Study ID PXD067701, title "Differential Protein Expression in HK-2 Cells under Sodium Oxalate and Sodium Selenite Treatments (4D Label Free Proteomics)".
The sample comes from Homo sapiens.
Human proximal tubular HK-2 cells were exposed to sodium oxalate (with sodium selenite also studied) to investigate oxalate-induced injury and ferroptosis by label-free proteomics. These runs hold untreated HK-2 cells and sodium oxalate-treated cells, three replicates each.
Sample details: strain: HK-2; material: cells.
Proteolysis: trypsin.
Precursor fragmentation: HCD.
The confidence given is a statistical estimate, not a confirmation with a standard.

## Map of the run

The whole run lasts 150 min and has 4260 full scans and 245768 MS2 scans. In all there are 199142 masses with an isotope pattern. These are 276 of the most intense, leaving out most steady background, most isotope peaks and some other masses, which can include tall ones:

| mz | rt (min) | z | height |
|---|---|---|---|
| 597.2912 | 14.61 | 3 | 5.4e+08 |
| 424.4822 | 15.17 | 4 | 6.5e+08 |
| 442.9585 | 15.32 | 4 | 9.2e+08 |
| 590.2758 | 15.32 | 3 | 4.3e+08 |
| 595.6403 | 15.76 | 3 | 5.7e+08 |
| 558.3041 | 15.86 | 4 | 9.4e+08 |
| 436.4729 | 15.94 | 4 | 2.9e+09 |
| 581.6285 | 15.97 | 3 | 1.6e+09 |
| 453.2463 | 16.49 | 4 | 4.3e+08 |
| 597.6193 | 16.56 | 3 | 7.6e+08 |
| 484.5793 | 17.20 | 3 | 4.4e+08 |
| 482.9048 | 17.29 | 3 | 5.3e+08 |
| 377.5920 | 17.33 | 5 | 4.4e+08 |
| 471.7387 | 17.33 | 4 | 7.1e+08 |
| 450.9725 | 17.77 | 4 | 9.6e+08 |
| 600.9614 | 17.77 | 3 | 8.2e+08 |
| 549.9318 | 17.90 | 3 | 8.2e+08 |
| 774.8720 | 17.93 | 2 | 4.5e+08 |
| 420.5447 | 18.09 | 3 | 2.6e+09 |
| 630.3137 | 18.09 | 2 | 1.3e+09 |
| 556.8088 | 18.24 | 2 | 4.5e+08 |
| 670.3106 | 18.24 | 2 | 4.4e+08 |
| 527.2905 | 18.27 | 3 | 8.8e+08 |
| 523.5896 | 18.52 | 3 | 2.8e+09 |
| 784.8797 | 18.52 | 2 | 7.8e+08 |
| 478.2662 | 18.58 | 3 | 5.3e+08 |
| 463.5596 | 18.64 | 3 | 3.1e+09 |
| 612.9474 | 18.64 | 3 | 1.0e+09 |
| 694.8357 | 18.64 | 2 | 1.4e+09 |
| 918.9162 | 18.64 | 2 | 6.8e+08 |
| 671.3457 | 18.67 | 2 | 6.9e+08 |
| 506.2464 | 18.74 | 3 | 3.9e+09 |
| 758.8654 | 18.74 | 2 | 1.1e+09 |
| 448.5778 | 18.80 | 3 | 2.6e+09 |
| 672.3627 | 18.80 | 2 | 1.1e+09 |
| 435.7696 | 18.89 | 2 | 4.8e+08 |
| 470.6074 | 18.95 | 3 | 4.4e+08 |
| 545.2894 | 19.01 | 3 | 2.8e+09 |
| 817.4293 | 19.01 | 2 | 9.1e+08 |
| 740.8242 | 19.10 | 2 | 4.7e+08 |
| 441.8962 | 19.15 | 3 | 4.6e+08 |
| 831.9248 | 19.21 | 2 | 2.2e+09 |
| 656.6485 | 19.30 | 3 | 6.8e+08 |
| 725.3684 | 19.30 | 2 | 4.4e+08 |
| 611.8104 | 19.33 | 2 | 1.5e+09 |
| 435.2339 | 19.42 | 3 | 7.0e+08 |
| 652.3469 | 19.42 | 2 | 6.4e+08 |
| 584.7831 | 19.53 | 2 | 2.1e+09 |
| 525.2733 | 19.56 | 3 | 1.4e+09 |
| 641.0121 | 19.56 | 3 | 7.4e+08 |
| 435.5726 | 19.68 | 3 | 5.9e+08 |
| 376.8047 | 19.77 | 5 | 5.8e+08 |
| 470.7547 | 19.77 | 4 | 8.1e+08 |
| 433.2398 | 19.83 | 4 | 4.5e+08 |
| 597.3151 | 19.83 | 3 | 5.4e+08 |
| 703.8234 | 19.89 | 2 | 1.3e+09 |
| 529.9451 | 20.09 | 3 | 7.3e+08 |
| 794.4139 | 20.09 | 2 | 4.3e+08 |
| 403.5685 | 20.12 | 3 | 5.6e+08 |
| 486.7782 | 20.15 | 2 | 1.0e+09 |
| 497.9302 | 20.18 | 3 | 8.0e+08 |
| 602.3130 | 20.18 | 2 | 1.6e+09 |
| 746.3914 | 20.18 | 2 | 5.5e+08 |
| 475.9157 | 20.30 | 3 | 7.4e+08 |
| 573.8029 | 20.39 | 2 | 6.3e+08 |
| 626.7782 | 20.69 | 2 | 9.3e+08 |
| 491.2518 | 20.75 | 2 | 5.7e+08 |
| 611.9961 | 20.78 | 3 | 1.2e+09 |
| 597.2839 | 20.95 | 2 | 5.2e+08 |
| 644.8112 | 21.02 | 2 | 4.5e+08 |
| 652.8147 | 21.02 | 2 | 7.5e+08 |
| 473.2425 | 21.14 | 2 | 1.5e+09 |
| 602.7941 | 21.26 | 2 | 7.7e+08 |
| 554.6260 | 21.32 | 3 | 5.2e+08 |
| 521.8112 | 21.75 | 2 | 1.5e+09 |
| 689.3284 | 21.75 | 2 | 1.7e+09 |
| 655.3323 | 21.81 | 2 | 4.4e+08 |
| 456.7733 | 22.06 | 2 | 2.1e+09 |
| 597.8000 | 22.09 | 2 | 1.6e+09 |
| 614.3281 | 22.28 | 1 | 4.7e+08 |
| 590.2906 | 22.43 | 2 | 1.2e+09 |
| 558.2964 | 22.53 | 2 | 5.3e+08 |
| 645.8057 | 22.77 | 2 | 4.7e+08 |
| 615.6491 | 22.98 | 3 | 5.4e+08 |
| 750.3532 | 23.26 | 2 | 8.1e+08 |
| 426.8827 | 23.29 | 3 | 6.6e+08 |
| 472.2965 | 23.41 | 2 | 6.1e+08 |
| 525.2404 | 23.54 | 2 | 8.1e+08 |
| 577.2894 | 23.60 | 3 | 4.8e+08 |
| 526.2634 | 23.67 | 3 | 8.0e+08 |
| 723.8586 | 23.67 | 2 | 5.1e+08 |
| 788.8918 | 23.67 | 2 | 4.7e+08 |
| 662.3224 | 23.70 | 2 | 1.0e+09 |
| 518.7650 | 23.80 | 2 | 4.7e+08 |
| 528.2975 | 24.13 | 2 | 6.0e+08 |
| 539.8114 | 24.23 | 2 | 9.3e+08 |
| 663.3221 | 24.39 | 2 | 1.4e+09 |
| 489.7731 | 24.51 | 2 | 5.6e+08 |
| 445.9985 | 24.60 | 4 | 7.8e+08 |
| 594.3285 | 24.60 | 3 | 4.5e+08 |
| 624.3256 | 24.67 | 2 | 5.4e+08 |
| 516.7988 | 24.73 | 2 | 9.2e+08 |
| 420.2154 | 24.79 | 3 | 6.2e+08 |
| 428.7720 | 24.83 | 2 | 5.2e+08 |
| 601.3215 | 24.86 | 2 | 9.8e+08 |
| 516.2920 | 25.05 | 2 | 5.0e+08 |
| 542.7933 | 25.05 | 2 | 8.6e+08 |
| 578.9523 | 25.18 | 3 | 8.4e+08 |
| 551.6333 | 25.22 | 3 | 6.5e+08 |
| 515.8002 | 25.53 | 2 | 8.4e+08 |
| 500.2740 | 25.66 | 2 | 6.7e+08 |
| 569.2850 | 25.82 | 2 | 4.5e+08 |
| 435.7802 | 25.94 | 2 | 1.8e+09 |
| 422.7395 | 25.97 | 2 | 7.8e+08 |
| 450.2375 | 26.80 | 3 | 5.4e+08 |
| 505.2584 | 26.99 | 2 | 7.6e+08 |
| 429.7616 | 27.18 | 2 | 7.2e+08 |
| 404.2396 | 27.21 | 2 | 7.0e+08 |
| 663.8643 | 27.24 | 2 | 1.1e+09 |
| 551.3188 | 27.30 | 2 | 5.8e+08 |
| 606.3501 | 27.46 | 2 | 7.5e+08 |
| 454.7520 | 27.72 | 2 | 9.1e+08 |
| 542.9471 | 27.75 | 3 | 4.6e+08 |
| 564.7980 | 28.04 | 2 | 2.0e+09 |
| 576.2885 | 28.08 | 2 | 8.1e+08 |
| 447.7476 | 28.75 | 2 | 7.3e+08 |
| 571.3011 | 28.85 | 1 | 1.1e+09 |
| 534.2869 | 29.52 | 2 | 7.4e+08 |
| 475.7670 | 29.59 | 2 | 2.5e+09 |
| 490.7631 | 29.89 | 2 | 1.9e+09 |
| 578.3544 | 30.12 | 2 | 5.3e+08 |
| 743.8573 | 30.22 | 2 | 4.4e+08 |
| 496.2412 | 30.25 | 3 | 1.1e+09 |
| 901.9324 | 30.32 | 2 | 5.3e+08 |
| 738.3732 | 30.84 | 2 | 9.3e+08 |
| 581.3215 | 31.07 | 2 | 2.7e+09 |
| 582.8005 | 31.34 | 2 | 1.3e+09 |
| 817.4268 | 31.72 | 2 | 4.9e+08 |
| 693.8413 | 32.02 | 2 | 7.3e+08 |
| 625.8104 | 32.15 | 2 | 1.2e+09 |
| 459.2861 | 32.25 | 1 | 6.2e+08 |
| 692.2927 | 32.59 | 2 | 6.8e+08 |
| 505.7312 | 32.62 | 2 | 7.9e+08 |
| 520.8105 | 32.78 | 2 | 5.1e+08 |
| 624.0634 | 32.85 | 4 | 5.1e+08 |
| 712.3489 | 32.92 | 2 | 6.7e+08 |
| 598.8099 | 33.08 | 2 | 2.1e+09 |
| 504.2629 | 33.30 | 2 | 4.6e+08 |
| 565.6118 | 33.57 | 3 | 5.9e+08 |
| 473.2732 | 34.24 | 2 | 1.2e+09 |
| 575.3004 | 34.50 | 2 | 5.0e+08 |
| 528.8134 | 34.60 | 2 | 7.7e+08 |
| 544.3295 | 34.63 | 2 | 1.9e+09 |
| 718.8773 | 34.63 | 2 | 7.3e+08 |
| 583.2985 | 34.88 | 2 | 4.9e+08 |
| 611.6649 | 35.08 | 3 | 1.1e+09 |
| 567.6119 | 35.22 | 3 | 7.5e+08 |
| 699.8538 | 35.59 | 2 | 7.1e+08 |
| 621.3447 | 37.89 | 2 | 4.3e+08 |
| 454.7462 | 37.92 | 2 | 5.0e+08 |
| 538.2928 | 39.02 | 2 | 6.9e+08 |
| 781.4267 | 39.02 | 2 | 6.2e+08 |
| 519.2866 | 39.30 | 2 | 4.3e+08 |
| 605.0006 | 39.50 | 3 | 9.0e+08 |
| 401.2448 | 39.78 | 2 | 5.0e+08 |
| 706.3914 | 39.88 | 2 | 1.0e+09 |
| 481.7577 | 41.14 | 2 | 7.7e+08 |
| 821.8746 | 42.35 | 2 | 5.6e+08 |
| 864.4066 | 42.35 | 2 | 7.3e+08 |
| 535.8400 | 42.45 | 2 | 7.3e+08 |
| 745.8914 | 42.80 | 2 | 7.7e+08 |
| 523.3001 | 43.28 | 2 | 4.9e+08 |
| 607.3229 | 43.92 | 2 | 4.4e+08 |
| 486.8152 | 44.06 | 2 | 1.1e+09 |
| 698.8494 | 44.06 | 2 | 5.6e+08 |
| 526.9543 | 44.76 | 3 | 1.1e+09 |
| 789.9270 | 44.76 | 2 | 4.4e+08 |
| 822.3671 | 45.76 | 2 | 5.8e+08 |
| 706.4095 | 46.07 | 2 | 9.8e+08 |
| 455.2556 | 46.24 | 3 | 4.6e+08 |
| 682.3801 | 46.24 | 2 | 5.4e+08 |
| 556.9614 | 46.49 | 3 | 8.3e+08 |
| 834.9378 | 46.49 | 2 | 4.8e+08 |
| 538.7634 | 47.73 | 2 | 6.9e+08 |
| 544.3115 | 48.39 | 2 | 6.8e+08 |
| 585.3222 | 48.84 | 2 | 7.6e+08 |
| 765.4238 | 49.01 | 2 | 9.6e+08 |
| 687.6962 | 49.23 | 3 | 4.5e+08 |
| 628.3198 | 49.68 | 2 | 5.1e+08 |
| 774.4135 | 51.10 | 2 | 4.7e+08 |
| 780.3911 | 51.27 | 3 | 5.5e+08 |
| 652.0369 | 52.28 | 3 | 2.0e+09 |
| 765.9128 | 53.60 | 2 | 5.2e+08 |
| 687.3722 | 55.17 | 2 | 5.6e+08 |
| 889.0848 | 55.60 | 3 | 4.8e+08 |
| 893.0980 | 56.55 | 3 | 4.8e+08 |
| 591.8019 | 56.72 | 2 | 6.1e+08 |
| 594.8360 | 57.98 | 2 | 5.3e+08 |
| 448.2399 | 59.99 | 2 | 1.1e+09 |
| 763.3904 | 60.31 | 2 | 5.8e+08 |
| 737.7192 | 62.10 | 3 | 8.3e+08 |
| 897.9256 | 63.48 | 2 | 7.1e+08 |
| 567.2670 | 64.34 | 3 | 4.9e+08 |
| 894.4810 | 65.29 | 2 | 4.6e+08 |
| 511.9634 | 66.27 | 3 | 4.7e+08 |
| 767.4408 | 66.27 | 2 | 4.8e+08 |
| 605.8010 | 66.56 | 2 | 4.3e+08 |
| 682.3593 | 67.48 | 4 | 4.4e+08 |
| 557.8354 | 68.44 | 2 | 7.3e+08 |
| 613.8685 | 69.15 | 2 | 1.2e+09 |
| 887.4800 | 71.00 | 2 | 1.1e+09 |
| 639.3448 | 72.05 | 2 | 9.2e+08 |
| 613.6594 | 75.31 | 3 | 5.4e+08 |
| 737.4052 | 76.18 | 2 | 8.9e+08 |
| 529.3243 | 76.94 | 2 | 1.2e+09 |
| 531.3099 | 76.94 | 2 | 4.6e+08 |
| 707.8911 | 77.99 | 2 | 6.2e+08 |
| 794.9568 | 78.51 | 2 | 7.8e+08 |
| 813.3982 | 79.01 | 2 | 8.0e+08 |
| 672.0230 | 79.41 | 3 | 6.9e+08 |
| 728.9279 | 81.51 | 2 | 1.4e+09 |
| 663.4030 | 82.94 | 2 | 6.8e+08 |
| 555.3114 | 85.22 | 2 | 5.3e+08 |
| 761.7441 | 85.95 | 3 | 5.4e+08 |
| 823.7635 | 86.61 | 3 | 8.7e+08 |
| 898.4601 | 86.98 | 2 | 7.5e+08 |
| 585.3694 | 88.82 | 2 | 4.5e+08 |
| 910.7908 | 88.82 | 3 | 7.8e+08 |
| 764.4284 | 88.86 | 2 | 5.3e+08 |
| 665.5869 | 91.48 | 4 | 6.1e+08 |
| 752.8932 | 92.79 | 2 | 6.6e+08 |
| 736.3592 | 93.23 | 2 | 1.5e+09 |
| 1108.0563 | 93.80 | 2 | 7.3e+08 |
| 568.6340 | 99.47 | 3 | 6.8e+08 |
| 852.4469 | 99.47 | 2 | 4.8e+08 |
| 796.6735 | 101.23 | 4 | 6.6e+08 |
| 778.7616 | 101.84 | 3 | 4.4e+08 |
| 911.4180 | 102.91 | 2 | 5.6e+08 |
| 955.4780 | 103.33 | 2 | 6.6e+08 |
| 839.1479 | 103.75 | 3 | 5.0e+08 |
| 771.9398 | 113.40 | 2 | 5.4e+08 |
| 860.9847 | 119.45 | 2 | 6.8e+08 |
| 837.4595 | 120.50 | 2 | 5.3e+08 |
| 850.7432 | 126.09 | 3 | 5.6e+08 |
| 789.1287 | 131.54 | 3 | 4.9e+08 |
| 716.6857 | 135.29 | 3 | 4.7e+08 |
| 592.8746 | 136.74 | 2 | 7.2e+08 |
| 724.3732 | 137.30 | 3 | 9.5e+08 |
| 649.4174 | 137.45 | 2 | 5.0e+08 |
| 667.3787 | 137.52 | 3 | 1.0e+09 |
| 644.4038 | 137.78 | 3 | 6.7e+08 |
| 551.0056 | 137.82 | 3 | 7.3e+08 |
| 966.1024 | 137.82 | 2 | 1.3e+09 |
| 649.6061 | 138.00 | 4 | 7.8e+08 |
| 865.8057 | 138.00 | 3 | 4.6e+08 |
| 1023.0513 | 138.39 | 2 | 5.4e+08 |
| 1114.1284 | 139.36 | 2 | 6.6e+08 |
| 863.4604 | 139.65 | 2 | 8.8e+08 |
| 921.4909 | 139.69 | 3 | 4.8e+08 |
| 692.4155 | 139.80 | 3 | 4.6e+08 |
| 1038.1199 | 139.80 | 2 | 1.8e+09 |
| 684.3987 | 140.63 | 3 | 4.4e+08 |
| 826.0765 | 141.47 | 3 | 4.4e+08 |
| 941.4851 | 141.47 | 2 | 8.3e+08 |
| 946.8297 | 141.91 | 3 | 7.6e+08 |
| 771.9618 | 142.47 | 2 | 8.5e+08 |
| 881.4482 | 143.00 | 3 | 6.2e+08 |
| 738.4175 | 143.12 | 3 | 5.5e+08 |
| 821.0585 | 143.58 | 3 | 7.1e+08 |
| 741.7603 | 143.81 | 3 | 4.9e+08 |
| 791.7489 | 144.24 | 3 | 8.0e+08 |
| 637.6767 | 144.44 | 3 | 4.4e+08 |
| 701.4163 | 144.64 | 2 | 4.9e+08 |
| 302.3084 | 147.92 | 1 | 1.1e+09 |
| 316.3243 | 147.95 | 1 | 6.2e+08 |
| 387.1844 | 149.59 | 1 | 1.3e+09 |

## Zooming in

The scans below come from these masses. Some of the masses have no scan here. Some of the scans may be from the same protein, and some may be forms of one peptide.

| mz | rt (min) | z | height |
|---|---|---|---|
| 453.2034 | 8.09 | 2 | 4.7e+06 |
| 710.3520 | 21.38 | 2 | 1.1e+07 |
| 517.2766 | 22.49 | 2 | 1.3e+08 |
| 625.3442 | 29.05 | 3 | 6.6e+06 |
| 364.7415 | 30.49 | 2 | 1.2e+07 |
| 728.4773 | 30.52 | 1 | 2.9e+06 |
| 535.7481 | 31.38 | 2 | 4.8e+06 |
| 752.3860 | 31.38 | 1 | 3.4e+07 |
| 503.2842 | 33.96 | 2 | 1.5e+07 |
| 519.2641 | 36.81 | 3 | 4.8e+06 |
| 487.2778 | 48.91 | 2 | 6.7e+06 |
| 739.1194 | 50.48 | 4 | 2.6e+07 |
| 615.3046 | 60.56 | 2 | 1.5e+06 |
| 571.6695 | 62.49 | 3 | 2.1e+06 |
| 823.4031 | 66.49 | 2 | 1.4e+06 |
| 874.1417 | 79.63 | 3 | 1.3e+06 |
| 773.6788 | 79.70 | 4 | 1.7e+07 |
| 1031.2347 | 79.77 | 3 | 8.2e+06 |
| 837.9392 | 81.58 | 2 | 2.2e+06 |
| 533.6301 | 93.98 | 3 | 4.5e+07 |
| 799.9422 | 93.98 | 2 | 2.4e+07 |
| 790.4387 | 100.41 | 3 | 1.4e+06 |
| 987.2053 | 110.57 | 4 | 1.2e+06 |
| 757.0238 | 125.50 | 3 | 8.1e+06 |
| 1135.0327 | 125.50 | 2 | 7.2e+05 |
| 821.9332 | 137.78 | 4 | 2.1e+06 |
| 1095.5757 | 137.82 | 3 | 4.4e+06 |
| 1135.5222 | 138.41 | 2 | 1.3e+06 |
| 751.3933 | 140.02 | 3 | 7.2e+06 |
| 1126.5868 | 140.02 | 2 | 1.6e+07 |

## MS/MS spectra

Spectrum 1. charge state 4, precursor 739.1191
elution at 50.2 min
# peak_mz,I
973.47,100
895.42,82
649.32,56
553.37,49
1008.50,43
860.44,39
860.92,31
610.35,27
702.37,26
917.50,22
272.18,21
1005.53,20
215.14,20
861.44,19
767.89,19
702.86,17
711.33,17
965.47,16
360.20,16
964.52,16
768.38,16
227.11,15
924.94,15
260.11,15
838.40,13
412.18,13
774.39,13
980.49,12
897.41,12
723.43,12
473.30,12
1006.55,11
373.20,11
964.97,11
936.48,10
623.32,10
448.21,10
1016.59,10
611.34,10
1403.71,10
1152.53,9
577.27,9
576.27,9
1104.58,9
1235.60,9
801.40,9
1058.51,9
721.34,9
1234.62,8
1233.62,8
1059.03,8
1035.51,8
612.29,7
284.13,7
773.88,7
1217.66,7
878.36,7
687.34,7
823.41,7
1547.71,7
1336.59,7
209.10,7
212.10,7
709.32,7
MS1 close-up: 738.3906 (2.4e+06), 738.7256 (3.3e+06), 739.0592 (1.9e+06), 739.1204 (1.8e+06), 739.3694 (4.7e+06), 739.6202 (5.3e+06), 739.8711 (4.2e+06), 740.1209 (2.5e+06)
Putative IDs: no reliable match

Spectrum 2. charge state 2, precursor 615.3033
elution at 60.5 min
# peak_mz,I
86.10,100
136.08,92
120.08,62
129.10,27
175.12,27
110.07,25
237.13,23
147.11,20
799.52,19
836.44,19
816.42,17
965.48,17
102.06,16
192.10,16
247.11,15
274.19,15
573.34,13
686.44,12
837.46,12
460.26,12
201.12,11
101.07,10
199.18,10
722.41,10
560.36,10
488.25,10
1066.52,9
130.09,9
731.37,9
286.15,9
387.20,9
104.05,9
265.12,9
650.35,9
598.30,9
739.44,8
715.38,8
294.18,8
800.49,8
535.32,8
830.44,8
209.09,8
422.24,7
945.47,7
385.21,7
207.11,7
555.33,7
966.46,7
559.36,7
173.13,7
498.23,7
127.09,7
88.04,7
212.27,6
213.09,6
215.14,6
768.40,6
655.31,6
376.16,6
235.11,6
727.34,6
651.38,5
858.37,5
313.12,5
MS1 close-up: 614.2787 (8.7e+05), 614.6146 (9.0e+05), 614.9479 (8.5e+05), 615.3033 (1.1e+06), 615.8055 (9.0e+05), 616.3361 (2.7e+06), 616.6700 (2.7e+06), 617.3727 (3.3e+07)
Putative IDs:
- YTEWDLQFK (99%)
Source protein: Alpha-mannosidase 2 (MAN2A1, Q16706)
Fragment annotation:
imm. L/I	86.10
imm. Y	136.08
imm. F	120.08
y1-H2O	129.10
a2	237.13
y1	147.11
y6	836.44
y7	965.48
imm. E	102.06
b2-H2O	247.11
imm. Q	101.07
y8	1066.52
y1-NH3	130.09
b2	265.12
y5	650.35
y2	294.18
y4	535.32
y3	422.24
imm. D	88.04
b3-H2O	376.16

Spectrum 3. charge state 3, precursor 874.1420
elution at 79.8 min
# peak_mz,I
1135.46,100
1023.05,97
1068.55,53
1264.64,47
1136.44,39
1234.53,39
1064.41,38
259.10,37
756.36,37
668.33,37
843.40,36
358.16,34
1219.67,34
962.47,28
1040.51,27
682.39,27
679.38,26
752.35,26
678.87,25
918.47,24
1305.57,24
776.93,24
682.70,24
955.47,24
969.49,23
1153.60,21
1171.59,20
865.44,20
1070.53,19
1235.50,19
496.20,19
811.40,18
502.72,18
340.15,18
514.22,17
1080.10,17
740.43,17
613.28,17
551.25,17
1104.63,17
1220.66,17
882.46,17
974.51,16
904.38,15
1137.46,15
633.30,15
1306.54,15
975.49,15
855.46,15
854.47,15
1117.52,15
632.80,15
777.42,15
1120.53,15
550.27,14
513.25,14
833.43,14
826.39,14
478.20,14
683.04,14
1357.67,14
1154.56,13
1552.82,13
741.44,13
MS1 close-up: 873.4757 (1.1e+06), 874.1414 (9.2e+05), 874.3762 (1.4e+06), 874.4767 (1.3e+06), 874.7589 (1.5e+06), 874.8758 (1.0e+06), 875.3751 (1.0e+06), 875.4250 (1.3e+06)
Putative IDs:
- LDSGATHTTAIPVHDGYVLQQGIVK (40%)
Source protein: Actin-like protein 6A (ACTL6A, O96019) (or a close relative), if the peptide is right
Fragment annotation:
b11	1068.55
b13	1264.64
y11	1219.67
y12++ isotope	679.38
y12++	678.87
b18++	918.47
y14++	776.93
b10	955.47
y20-H2O++	1080.10
y10	1104.63
y14	1552.82

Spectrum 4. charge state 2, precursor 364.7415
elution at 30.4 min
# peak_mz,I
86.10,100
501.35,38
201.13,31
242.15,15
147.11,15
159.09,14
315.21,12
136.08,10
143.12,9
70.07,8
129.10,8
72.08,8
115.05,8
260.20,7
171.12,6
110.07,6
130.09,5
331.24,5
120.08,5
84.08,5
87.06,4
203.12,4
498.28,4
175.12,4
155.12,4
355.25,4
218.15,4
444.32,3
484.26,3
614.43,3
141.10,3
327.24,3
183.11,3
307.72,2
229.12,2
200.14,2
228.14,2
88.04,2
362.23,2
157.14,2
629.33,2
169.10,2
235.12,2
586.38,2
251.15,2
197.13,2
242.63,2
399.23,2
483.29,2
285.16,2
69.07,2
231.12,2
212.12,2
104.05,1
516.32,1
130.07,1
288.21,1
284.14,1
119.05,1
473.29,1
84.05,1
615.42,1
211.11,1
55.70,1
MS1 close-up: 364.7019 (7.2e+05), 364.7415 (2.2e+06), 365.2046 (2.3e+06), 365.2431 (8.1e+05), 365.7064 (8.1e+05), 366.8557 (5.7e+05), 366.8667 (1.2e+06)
Putative IDs:
- NLGLLAK (99%)
Source protein: Protein mono-ADP-ribosyltransferase PARP4 (PARP4, Q9UKK3)
Fragment annotation:
imm. L/I	86.10
y5	501.35
y2-NH3	201.13
y1	147.11
internal LG-CO	143.12
y1-H2O	129.10
internal LG	171.12
y1-NH3	130.09
y3	331.24
imm. K-NH3	84.08
a1	87.06
y2	218.15
y4	444.32
y6	614.43
y6++	307.72
a2	200.14
b2	228.14
b3	285.16
b2-NH3	211.11

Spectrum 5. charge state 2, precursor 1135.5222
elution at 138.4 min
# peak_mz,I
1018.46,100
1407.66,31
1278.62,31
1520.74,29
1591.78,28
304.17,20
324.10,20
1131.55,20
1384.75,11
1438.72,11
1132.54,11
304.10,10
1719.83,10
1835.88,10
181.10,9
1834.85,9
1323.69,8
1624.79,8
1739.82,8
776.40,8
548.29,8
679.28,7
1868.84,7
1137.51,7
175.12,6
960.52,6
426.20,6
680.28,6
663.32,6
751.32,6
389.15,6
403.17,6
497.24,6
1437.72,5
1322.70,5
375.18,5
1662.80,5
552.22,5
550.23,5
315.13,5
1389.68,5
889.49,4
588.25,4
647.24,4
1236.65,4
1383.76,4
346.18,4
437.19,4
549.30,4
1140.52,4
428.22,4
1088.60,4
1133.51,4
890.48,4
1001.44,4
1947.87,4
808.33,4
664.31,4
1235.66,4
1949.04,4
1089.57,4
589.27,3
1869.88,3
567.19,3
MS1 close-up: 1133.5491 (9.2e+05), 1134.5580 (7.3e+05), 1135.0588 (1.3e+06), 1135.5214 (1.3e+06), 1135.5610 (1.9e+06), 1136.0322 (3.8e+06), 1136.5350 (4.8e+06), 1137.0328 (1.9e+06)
Putative IDs:
- N[Deamidated]GMVEDWDSFQAILDHTYK (85%)
Source protein: Actin-like protein 6A (ACTL6A, O96019)
Fragment annotation:
b3	304.10
y6	776.40
y4	548.29
y8	960.52
y5	663.32
b4	403.17
y12	1437.72
y11	1322.70
a4	375.18
y7	889.49
b6	647.24
y9	1088.60
y10	1235.66

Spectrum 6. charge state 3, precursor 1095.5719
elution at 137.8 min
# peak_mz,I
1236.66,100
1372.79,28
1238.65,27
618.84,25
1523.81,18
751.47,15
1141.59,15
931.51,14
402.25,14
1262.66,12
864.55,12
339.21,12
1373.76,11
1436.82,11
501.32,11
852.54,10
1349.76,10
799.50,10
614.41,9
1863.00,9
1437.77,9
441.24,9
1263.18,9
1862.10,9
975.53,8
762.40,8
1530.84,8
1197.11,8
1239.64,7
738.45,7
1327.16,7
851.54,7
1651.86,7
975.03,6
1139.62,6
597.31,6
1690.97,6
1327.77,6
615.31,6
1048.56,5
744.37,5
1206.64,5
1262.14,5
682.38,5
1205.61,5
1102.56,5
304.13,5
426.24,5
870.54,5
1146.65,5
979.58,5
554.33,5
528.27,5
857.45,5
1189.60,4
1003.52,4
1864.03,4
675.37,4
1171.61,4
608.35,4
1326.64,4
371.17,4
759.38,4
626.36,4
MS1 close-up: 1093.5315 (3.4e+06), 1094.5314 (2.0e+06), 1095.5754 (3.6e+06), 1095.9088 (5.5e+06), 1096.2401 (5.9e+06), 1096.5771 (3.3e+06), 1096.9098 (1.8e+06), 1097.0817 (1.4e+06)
Putative IDs:
- FSSPTLELQGEFSPLQSSLPC[Carbamidomethyl]DIHLVNLR (99%)
Source protein: Alpha-mannosidase 2 (MAN2A1, Q16706)
Fragment annotation:
y10	1236.66
y10++	618.84
y13	1523.81
y6	751.47
y20++	1141.59
y16++	931.51
y3	402.25
y7	864.55
internal PLQ	339.21
y4	501.32
y11	1349.76
y5	614.41
internal PTLE	441.24
a9	975.53
y13++	762.40
y21-NH3++	1197.11
b24-H2O++	1327.16
y14	1651.86
y17++	975.03
y9	1139.62
b6-H2O	615.31
y18++	1048.56
b7-H2O	744.37
internal PTLELQ	682.38
y21++	1205.61
b3-H2O	304.13
internal SPLQ	426.24
y8	979.58
internal PTLEL	554.33
b8-H2O	857.45
b11	1189.60
b9	1003.52
y11++	675.37
internal PLQSSL	626.36

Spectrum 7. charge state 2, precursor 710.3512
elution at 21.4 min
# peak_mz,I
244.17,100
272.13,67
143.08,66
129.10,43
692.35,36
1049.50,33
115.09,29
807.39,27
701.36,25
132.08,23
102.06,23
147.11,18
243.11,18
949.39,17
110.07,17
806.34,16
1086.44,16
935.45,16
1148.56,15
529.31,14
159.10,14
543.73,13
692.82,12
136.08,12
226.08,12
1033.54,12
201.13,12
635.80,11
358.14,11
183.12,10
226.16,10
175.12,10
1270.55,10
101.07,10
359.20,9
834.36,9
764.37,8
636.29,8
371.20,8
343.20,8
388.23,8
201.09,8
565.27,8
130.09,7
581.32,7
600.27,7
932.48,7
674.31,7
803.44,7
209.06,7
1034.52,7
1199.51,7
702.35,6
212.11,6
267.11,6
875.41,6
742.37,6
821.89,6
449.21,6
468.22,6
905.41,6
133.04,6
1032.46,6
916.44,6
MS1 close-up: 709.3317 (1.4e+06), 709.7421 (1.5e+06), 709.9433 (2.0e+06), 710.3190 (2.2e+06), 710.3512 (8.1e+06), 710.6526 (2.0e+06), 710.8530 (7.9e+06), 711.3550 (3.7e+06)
Putative IDs:
- AAEVNQDYGLDPK (99%)
Source protein: Fumarate hydratase, mitochondrial (FH, P07954)
Fragment annotation:
y2	244.17
b3	272.13
b2	143.08
y1-H2O	129.10
y6	692.35
y9	1049.50
a2	115.09
y7	807.39
imm. E	102.06
y1	147.11
internal NQ	243.11
y8	935.45
y10	1148.56
y5	529.31
imm. Y	136.08
internal NQD	358.14
imm. Q	101.07
y3	359.20
b4	371.20
a4	343.20
internal AE	201.09
y1-NH3	130.09
y8++	468.22
y9-NH3	1032.46

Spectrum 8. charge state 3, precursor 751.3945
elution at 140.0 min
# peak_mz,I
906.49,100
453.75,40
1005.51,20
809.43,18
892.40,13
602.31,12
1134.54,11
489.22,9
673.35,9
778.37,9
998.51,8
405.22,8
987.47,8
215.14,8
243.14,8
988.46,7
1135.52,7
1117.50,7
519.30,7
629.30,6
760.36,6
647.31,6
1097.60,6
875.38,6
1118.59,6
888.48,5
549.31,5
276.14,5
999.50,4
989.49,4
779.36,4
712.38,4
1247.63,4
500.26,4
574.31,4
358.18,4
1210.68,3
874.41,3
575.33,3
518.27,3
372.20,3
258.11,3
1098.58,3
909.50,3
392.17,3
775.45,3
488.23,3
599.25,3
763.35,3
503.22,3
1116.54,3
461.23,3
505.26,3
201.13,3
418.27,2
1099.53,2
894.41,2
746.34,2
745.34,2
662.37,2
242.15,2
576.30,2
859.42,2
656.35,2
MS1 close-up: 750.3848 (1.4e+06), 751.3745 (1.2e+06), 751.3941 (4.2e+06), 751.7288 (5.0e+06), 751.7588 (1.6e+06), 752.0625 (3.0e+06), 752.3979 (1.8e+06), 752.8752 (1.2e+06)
Putative IDs:
- ELFQEMNIELVPPYMIASK (99%)
Source protein: Actin-like protein 6A (ACTL6A, O96019)
Fragment annotation:
y8	906.49
y8++	453.75
y17++	1005.51
y7	809.43
b7	892.40
internal PPYMI	602.31
b9	1134.54
internal PPYM	489.22
internal PPYMIA	673.35
y7++	405.22
b8-H2O	987.47
a2	215.14
b2	243.14
b8-NH3	988.46
b9-NH3	1117.50
b5-H2O	629.30
b5	647.31
b7-NH3	875.38
y8-H2O	888.48
y5	549.31
internal FQ	276.14
y6	712.38
b10	1247.63
b4-H2O	500.26
b4	518.27
b3-H2O	372.20
internal QE	258.11
internal PYM	392.17
internal PYMI	505.26
y4-NH3++	201.13
y4	418.27

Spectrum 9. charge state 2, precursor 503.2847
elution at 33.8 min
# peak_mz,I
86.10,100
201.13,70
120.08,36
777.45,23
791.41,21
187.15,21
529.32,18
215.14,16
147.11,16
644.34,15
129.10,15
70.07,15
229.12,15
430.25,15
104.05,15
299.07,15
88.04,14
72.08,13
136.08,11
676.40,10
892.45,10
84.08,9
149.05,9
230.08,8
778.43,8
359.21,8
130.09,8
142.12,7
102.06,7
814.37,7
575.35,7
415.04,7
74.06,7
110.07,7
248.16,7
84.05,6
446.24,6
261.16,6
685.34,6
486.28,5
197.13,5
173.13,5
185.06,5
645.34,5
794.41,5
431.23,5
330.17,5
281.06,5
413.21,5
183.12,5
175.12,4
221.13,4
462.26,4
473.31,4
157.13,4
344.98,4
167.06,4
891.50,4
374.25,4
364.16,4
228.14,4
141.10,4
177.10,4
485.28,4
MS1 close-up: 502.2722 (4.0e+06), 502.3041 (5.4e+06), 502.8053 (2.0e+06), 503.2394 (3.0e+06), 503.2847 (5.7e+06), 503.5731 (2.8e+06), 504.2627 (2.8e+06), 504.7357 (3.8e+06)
Putative IDs:
- ITDTLDSIK (99%)
Source protein: Carbonic anhydrase 13 (CA13, Q8N1Q1)
Fragment annotation:
imm. L/I	86.10
a2	187.15
b2	215.14
y1	147.11
y1-H2O	129.10
imm. D	88.04
y6	676.40
imm. K-NH3	84.08
y1-NH3	130.09
y5	575.35
imm. T	74.06
b2-H2O	197.13
b3	330.17
y4	462.26

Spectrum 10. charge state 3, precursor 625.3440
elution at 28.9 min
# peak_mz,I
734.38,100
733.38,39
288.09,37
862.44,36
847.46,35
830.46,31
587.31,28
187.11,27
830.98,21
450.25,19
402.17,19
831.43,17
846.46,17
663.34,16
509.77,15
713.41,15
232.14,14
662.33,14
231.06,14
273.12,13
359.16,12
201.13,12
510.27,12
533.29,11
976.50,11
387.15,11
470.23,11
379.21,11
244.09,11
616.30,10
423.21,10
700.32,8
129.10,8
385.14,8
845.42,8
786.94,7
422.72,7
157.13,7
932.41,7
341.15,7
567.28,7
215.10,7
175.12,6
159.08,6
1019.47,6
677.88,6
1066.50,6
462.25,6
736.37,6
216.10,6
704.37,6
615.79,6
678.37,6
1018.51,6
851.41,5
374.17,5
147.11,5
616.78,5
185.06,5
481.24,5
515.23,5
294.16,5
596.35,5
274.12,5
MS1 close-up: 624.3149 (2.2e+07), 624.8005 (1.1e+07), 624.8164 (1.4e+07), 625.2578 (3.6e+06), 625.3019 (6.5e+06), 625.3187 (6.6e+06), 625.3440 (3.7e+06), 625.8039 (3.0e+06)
Putative IDs: unassigned

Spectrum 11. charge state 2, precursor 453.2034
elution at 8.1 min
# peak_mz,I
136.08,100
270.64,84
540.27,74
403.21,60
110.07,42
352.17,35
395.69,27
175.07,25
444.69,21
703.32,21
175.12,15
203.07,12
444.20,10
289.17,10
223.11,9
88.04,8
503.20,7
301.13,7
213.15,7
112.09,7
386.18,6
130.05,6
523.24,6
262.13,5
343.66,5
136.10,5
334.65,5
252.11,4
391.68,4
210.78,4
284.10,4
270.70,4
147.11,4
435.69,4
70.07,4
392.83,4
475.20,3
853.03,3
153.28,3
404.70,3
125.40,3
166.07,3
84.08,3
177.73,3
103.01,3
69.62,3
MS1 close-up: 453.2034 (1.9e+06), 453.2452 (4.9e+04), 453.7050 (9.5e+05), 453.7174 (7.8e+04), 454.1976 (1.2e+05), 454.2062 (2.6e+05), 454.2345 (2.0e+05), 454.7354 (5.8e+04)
Putative IDs:
- SDYHGGGGR (75%)
Fragment annotation:
imm. Y	136.08
y6++	270.64
y6	540.27
y5	403.21
imm. H	110.07
y7++	352.17
a2	175.07
p-NH3++	444.69
y7	703.32
y1	175.12
b2	203.07
p-H2O++	444.20
y3	289.17
imm. D	88.04
b4	503.20
internal YH	301.13
imm. R-NH3	112.09
y5-NH3	386.18
y6-NH3	523.24
y6-NH3++	262.13
y7-NH3++	343.66
internal HGG	252.11
a4	475.20

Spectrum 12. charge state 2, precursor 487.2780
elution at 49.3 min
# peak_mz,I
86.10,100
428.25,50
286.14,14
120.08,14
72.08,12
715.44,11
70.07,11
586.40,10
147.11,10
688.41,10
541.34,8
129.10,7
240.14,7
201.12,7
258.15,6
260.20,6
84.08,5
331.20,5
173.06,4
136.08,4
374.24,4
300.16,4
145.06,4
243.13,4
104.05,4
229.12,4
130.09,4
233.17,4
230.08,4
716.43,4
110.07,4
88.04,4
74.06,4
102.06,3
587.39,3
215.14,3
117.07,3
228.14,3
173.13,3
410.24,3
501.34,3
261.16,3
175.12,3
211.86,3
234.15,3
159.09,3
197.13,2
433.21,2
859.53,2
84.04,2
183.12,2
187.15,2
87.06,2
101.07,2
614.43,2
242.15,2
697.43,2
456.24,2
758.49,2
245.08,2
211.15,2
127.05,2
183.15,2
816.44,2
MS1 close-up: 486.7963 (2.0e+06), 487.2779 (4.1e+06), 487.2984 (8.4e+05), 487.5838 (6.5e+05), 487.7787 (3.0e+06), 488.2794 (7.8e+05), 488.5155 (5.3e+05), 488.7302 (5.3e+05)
Putative IDs:
- DGLFLPPSK (99%)
Source protein: Zinc finger CCCH domain-containing protein 11A (ZC3H11A, O75152) (or a close relative)
Fragment annotation:
imm. L/I	86.10
y4	428.25
b3	286.14
imm. F	120.08
imm. P	70.07
y1	147.11
y6	688.41
y5	541.34
y1-H2O	129.10
a3	258.15
imm. K-NH3	84.08
y3	331.20
b2	173.06
a2	145.06
y1-NH3	130.09
a1	88.04
y4-H2O	410.24
y2	234.15
b4	433.21
internal LP	211.15
internal LP-CO	183.15

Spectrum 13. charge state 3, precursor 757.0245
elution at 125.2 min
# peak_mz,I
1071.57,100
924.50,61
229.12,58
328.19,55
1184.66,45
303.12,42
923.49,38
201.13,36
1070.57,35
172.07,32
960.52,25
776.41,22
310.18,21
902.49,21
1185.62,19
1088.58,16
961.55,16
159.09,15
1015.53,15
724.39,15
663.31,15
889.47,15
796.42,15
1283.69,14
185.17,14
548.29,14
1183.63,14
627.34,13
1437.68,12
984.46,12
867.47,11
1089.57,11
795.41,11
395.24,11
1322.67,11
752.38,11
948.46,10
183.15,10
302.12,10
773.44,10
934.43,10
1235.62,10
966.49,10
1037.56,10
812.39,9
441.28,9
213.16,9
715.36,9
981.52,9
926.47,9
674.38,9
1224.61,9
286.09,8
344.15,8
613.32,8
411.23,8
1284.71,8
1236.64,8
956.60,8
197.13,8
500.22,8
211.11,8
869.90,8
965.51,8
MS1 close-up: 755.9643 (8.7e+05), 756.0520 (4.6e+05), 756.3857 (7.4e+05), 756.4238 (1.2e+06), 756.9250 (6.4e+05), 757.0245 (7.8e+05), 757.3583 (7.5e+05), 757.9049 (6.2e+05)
Relative to scan 5, this peptide measures about 0.98 Da lighter. The peaks in common include that scan's y4, y5, y6, y8, y9 and y11. Shifted by that mass: scan 5's b3 to 303.12.
Putative IDs:
- NGMVEDWDSFQAILDHTYK (99%)
Source protein: Actin-like protein 6A (ACTL6A, O96019)
Fragment annotation:
y9-NH3	1071.57
b3	303.12
y9-H2O	1070.57
b2	172.07
y8	960.52
y6	776.41
y2	310.18
y9	1088.58
imm. W	159.09
y5	663.31
y7	889.47
y4	548.29
y12	1437.68
y11	1322.67
y15++	934.43
y10	1235.62
y13++	812.39
b3-NH3	286.09
internal VED	344.15
y3	411.23
y14++	869.90

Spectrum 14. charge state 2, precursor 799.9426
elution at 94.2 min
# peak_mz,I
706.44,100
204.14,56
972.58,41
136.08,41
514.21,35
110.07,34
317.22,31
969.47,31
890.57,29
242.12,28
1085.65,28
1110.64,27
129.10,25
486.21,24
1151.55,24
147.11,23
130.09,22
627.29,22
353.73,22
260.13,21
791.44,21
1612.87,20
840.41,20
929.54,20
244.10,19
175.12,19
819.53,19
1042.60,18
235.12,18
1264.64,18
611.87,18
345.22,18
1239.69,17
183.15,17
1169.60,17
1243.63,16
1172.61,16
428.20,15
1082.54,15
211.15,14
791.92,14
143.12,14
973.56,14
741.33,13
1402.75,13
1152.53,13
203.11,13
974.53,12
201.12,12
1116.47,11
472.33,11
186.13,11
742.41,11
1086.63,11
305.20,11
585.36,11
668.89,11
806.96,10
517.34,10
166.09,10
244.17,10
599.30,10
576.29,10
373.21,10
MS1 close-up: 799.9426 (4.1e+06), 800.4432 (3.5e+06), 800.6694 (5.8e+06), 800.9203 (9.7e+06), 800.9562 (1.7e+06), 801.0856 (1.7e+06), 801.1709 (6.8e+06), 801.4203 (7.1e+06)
Putative IDs:
- DFNHINVELSLLGK (99%)
Source protein: Large ribosomal subunit protein uL6 (RPL9, P32969)
Fragment annotation:
y2	204.14
y9	972.58
b4	514.21
imm. H	110.07
y3	317.22
b8	969.47
y10	1085.65
y1-H2O	129.10
a4	486.21
b10-H2O	1151.55
y1	147.11
y1-NH3	130.09
b5	627.29
p-NH3++	791.44
b7	840.41
a2	235.12
b11-H2O	1264.64
y11++	611.87
b9	1082.54
b6	741.33
b10-NH3	1152.53
y2-H2O	186.13
y12++	668.89
y5	517.34
a5	599.30
b10-H2O++	576.29
Probable second peptide in the scan: TTGIVM[Oxidation]DSGDGVTHTVPIYEGYALPHAILR (4+, m/z 800.67): b2 203.11, b3 260.13, b4 373.21, y4 472.33, y6 706.44, y7 819.53, y8 890.57

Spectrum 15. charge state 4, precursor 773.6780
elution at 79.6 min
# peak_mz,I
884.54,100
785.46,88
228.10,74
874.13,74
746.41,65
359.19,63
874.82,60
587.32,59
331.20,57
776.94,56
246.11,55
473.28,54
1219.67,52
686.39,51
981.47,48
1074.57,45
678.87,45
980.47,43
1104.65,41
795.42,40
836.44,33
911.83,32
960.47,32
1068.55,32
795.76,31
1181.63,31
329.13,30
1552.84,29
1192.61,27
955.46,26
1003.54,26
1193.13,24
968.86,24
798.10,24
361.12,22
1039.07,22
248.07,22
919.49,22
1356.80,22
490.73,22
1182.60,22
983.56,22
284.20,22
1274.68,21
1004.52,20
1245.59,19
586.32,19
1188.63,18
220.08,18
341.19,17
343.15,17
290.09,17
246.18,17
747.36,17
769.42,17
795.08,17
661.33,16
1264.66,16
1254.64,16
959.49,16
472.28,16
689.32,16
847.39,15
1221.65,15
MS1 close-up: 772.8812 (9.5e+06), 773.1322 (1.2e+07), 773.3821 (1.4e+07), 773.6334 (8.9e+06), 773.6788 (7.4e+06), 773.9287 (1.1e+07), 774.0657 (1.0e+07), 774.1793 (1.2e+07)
Putative IDs:
- STGLILDSGATHTTAIPVHDGYVLQQGIVK (90%)
Source protein: Actin-like protein 6A (ACTL6A, O96019)
Fragment annotation:
b3-H2O	228.10
y25+++	874.13
b4	359.19
a4	331.20
y14++	776.94
b3	246.11
y11	1219.67
y12++	678.87
y10	1104.65
y24+++	836.44
y26+++	911.83
y14	1552.84
y23+++	798.10
internal GLI	284.20
b25++	1274.68
b4-H2O	341.19
y2	246.18
p-NH3++++	769.42
b13	1254.64
b5	472.28
Probable second peptide in the scan: GHFEAFGTLTDC[Carbamidomethyl]VVVVNPQTK (3+, m/z 773.73): y4 473.28, y5 587.32, y6 686.39, b9 960.47

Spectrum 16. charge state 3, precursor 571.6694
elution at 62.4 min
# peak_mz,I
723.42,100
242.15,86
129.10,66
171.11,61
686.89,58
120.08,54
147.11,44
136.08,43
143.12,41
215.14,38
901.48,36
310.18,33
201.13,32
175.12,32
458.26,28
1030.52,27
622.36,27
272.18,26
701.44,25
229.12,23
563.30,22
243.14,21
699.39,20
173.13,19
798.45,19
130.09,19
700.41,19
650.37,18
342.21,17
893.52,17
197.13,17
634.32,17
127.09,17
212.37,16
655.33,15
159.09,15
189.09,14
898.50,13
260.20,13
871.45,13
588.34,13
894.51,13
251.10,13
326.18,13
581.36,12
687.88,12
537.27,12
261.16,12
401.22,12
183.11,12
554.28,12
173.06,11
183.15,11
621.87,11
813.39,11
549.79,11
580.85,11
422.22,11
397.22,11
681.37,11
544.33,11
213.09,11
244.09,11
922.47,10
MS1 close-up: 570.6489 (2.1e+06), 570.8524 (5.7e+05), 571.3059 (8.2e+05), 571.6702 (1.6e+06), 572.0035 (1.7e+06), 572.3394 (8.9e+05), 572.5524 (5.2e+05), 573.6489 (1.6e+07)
Putative IDs:
- GLAVPDGPLGLPPKPER (99%)
Source protein: NHS-like protein 3 (NHSL3, Q9P206)
Fragment annotation:
y6	723.42
b3	242.15
b2	171.11
y13++	686.89
a2	143.12
y1	175.12
y8	893.52
y11++ isotope	581.36
internal PDGPLG	537.27
y3	401.22
y11++	580.85

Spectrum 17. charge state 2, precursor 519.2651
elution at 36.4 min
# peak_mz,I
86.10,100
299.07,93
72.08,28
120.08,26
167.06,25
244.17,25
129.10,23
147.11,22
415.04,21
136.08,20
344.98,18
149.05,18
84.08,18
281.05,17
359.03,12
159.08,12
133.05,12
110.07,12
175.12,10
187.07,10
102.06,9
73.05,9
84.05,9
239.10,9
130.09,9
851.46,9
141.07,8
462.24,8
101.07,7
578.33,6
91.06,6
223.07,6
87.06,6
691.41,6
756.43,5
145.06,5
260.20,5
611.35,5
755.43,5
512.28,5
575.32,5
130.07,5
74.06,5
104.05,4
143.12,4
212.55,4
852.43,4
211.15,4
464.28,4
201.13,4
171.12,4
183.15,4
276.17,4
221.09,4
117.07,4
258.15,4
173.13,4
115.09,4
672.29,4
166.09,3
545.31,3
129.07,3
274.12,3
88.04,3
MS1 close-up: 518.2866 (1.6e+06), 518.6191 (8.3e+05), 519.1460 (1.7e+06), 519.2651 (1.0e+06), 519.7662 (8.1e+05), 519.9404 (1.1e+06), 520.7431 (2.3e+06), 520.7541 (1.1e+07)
Putative IDs:
- GEC[Carbamidomethyl]LNFGIK (90%)
Source protein: Zinc finger CCCH domain-containing protein 11A (ZC3H11A, O75152)
Fragment annotation:
imm. L/I	86.10
imm. F	120.08
y1-H2O	129.10
y1	147.11
imm. K-NH3	84.08
a2	159.08
imm. C(cam)	133.05
b2	187.07
imm. E	102.06
imm. E-H2O	84.05
y1-NH3	130.09
y7	851.46
y5	578.33
imm. N	87.06
y6	691.41
y2	260.20
y4	464.28

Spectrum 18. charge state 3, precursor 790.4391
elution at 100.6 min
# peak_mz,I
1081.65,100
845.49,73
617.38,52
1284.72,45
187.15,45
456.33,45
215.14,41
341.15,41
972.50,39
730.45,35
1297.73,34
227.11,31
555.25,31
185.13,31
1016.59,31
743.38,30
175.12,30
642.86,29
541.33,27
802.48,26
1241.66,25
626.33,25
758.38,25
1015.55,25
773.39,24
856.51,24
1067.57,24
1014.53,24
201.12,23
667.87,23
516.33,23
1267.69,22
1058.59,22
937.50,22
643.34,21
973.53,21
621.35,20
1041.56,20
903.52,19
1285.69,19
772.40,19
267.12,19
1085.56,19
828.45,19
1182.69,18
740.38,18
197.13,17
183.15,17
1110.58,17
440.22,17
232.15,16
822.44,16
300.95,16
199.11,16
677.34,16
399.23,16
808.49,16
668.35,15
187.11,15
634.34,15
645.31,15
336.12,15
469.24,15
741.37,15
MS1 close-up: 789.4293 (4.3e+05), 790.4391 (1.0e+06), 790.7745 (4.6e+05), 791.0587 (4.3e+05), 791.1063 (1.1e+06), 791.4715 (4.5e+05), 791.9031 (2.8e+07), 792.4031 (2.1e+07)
Putative IDs:
- TILSNQTVDIPENVDITLK[Carbamyl]GR (40%)
Source protein: Large ribosomal subunit protein uL6 (RPL9, P32969), if the peptide is right
Fragment annotation:
y7	845.49
y5	617.38
y11	1284.72
a2	187.15
b2	215.14
internal PEN	341.15
b9	972.50
y6	730.45
y1	175.12
y11++	642.86
b10-H2O	1067.57
y4	516.33
y11-NH3	1267.69
y9	1058.59
y9-NH3	1041.56
b10	1085.56
y7-NH3	828.45
b2-H2O	197.13
internal PENV	440.22
y2	232.15
y11-NH3++	634.34
b7-NH3	741.37

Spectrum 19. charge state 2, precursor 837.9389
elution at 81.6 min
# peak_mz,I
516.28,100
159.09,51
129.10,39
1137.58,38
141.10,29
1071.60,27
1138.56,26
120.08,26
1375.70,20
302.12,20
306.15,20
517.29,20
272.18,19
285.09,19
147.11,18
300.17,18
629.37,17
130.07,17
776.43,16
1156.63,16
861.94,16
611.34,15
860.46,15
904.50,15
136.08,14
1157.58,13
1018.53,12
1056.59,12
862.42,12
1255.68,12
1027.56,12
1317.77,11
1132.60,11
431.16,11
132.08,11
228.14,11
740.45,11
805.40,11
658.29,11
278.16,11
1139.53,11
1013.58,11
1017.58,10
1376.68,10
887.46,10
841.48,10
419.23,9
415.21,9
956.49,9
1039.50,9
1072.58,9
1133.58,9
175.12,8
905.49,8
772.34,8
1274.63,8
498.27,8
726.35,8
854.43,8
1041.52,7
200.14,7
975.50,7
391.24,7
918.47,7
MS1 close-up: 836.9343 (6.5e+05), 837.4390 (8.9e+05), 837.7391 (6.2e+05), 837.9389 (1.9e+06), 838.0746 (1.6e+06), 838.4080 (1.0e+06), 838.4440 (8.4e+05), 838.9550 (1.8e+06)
Putative IDs:
- IWDQDIQFLPGSQK (99%)
Source protein: WD repeat-containing protein 74 (WDR74, Q6RFH5)
Fragment annotation:
y5	516.28
imm. W	159.09
y1-H2O	129.10
imm. F	120.08
y12	1375.70
a2	272.18
y1	147.11
b2	300.17
y6	629.37
y7	776.43
y8	904.50
y10	1132.60
b5	658.29
y9	1017.58
y8-NH3	887.46
y4	419.23
b3	415.21
y5-H2O	498.27

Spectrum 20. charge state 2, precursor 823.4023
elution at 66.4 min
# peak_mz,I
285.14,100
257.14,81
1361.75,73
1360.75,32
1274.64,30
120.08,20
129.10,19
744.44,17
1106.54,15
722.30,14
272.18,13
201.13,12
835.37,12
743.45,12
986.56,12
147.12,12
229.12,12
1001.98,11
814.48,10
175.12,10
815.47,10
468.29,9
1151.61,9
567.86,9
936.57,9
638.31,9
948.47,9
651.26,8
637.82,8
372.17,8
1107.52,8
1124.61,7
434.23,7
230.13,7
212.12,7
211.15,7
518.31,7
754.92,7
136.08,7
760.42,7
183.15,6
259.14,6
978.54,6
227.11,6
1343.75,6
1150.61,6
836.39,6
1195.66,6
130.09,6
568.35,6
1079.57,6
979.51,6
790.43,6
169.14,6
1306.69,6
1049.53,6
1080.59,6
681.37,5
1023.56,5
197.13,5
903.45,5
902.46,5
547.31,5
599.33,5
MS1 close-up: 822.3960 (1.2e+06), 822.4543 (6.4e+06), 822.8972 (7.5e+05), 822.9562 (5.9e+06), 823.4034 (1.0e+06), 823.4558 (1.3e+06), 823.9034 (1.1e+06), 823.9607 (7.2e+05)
Putative IDs:
- AWNPAGTLLASC[Carbamidomethyl]GGDR (90%)
Source protein: Probable cytosolic iron-sulfur protein assembly protein CIAO1 (CIAO1, O76071)
Fragment annotation:
y13	1274.64
y11	1106.54
y7	722.30
y8	835.37
y1	175.12
y9	948.47
y6	651.26
y13++	637.82
b3	372.17
a2	230.13
y10	1049.53

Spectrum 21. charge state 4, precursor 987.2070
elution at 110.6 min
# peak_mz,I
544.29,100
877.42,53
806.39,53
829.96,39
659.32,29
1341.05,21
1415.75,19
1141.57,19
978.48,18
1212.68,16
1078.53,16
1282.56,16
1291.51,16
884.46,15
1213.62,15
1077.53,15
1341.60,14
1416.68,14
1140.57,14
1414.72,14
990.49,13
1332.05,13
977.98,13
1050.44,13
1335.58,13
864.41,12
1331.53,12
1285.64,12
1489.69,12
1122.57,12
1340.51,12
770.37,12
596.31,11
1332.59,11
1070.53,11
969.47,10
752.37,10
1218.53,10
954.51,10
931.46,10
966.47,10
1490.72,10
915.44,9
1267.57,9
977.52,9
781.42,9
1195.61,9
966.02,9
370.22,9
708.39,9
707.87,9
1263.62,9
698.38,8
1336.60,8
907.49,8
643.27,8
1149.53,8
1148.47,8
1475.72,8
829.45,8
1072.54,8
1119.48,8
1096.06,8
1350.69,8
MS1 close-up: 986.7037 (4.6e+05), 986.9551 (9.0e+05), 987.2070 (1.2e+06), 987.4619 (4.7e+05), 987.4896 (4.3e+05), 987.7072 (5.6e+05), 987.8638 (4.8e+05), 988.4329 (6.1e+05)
Putative IDs:
- LYREEEDDWVC[Carbamidomethyl]C[Carbamidomethyl]ATLEGHESTVWSLAFDPSGQR via the M+3 peak (90%)
Source protein: Probable cytosolic iron-sulfur protein assembly protein CIAO1 (CIAO1, O76071)
Fragment annotation:
y5	544.29
y8	877.42
y7	806.39
y6	659.32
y10 isotope	1078.53
y10	1077.53
y9	990.49
b22-NH3++	1332.05
b8	1050.44
b10	1335.58
y11	1263.62

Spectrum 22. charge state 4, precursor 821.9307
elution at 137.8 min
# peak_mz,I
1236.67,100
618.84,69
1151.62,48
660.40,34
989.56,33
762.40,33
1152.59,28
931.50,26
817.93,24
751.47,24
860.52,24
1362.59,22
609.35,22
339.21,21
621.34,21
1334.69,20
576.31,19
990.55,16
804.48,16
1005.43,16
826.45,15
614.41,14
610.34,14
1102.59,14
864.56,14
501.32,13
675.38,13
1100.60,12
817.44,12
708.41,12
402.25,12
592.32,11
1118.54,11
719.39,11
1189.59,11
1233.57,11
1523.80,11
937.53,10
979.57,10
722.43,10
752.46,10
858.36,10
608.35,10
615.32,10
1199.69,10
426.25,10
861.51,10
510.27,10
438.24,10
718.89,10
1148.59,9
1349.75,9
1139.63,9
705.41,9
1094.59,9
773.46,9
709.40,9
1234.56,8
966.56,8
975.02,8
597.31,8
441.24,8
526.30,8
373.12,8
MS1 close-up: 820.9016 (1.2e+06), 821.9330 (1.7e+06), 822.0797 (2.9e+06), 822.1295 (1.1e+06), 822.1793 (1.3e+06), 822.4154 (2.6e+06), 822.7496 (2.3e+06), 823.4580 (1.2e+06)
Same neutral mass as scan 6, at another charge and at about the same time. The peaks in common include that scan's y10, y10++, y11, y11++, y13, y13++, y16++ and y17++.
Putative IDs:
- FSSPTLELQGEFSPLQSSLPC[Carbamidomethyl]DIHLVNLR (90%)
Source protein: Alpha-mannosidase 2 (MAN2A1, Q16706)
Fragment annotation:
y10	1236.67
y10++	618.84
y13++	762.40
y16++	931.50
y14-NH3++	817.93
y6	751.47
internal PLQ	339.21
y16+++	621.34
y14++	826.45
y5	614.41
y7	864.56
y4	501.32
y11++	675.38
y14-H2O++	817.44
y3	402.25
y12++ isotope	719.39
b11	1189.59
y13	1523.80
y8	979.57
b6-H2O	615.32
y12++	718.89
y11	1349.75
y9	1139.63
y17++	975.02
internal PTLE	441.24
internal PC[Carbamidomethyl]D	373.12

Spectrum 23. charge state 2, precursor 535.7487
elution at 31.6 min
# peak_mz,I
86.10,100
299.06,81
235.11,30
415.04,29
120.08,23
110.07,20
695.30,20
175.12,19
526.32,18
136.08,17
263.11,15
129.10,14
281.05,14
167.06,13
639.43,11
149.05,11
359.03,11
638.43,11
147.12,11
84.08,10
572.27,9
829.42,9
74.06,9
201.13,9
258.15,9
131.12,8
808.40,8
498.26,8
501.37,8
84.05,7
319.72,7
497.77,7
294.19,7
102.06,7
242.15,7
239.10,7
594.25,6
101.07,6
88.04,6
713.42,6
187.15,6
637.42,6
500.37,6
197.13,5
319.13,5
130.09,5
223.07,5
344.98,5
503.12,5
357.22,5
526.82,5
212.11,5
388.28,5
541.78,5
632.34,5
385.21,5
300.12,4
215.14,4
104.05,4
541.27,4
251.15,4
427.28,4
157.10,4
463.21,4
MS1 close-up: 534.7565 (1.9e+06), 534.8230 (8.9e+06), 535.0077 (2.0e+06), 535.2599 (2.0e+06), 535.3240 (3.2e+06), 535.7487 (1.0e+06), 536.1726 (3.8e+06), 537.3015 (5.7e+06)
Putative IDs:
- DFITMQC[Carbamidomethyl]R (80%)
Source protein: Actin-like protein 6A (ACTL6A, O96019), if the peptide is right
Fragment annotation:
imm. L/I	86.10
a2	235.11
imm. F	120.08
y5	695.30
y1	175.12
b2	263.11
imm. T	74.06
y6	808.40
imm. Q-NH3	84.05
y4	594.25
imm. Q	101.07
a1	88.04
imm. M	104.05
y3	463.21

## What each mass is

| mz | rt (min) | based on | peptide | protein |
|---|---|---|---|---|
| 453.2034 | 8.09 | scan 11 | SDYHGGGGR (uncertain) | - |
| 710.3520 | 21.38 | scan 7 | AAEVNQDYGLDPK | FH |
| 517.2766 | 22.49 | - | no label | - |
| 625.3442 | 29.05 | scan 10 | no label | - |
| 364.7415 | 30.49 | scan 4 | NLGLLAK | PARP4 |
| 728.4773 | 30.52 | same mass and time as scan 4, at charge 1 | NLGLLAK | PARP4 |
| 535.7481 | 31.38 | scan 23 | DFITMQC[Carbamidomethyl]R (uncertain) | ACTL6A, if the peptide is right |
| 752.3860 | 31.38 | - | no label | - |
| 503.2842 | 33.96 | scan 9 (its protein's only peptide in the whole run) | ITDTLDSIK | CA13 (rests on one peptide) |
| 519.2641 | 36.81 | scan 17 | GEC[Carbamidomethyl]LNFGIK | ZC3H11A |
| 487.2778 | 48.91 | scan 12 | DGLFLPPSK | ZC3H11A (or a close relative) |
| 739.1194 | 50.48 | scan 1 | no label | - |
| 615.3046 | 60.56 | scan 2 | YTEWDLQFK | MAN2A1 |
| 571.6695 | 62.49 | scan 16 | GLAVPDGPLGLPPKPER | NHSL3 |
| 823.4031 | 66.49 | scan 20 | AWNPAGTLLASC[Carbamidomethyl]GGDR | CIAO1 |
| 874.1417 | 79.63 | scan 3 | LDSGATHTTAIPVHDGYVLQQGIVK (only a guess) | ACTL6A (or a close relative), if the peptide is right |
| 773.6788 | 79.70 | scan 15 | STGLILDSGATHTTAIPVHDGYVLQQGIVK | ACTL6A |
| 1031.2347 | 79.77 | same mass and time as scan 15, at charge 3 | STGLILDSGATHTTAIPVHDGYVLQQGIVK | ACTL6A |
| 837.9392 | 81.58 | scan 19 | IWDQDIQFLPGSQK | WDR74 |
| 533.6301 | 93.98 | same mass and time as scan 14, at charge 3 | DFNHINVELSLLGK | RPL9 |
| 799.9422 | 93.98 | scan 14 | DFNHINVELSLLGK | RPL9 |
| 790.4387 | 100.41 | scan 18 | TILSNQTVDIPENVDITLK[Carbamyl]GR (only a guess) | RPL9, if the peptide is right |
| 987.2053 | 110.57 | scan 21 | LYREEEDDWVC[Carbamidomethyl]C[Carbamidomethyl]ATLEGHESTVWSLAFDPSGQR via the M+3 peak | CIAO1 |
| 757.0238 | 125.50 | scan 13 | NGMVEDWDSFQAILDHTYK | ACTL6A |
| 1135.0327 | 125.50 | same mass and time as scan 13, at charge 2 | NGMVEDWDSFQAILDHTYK | ACTL6A |
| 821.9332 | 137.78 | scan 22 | FSSPTLELQGEFSPLQSSLPC[Carbamidomethyl]DIHLVNLR | MAN2A1 |
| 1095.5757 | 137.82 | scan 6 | FSSPTLELQGEFSPLQSSLPC[Carbamidomethyl]DIHLVNLR | MAN2A1 |
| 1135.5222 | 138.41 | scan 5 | N[Deamidated]GMVEDWDSFQAILDHTYK | ACTL6A |
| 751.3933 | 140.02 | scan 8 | ELFQEMNIELVPPYMIASK | ACTL6A |
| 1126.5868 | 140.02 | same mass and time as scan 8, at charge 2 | ELFQEMNIELVPPYMIASK | ACTL6A |

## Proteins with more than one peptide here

- Scans 2, 6 and 22: 2 peptides of Alpha-mannosidase 2 (MAN2A1, Q16706). These scans cover residues 432-440 and 1024-1052 of its 1144 residues.
- Scans 5, 8, 13 and 15: 3 peptides of Actin-like protein 6A (ACTL6A, O96019). These scans cover residues 90-108, 165-194 and 208-226 of its 429 residues. Scans 3 and 23 may belong here too.
- Scans 12 and 17: 2 peptides of Zinc finger CCCH domain-containing protein 11A (ZC3H11A, O75152). These scans cover residues 91-99 and 207-215 of its 810 residues. 1 of the peptides could also come from a close relative.
- Scans 20 and 21: 2 peptides of Probable cytosolic iron-sulfur protein assembly protein CIAO1 (CIAO1, O76071). These scans cover residues 23-38 and 176-208 of its 339 residues.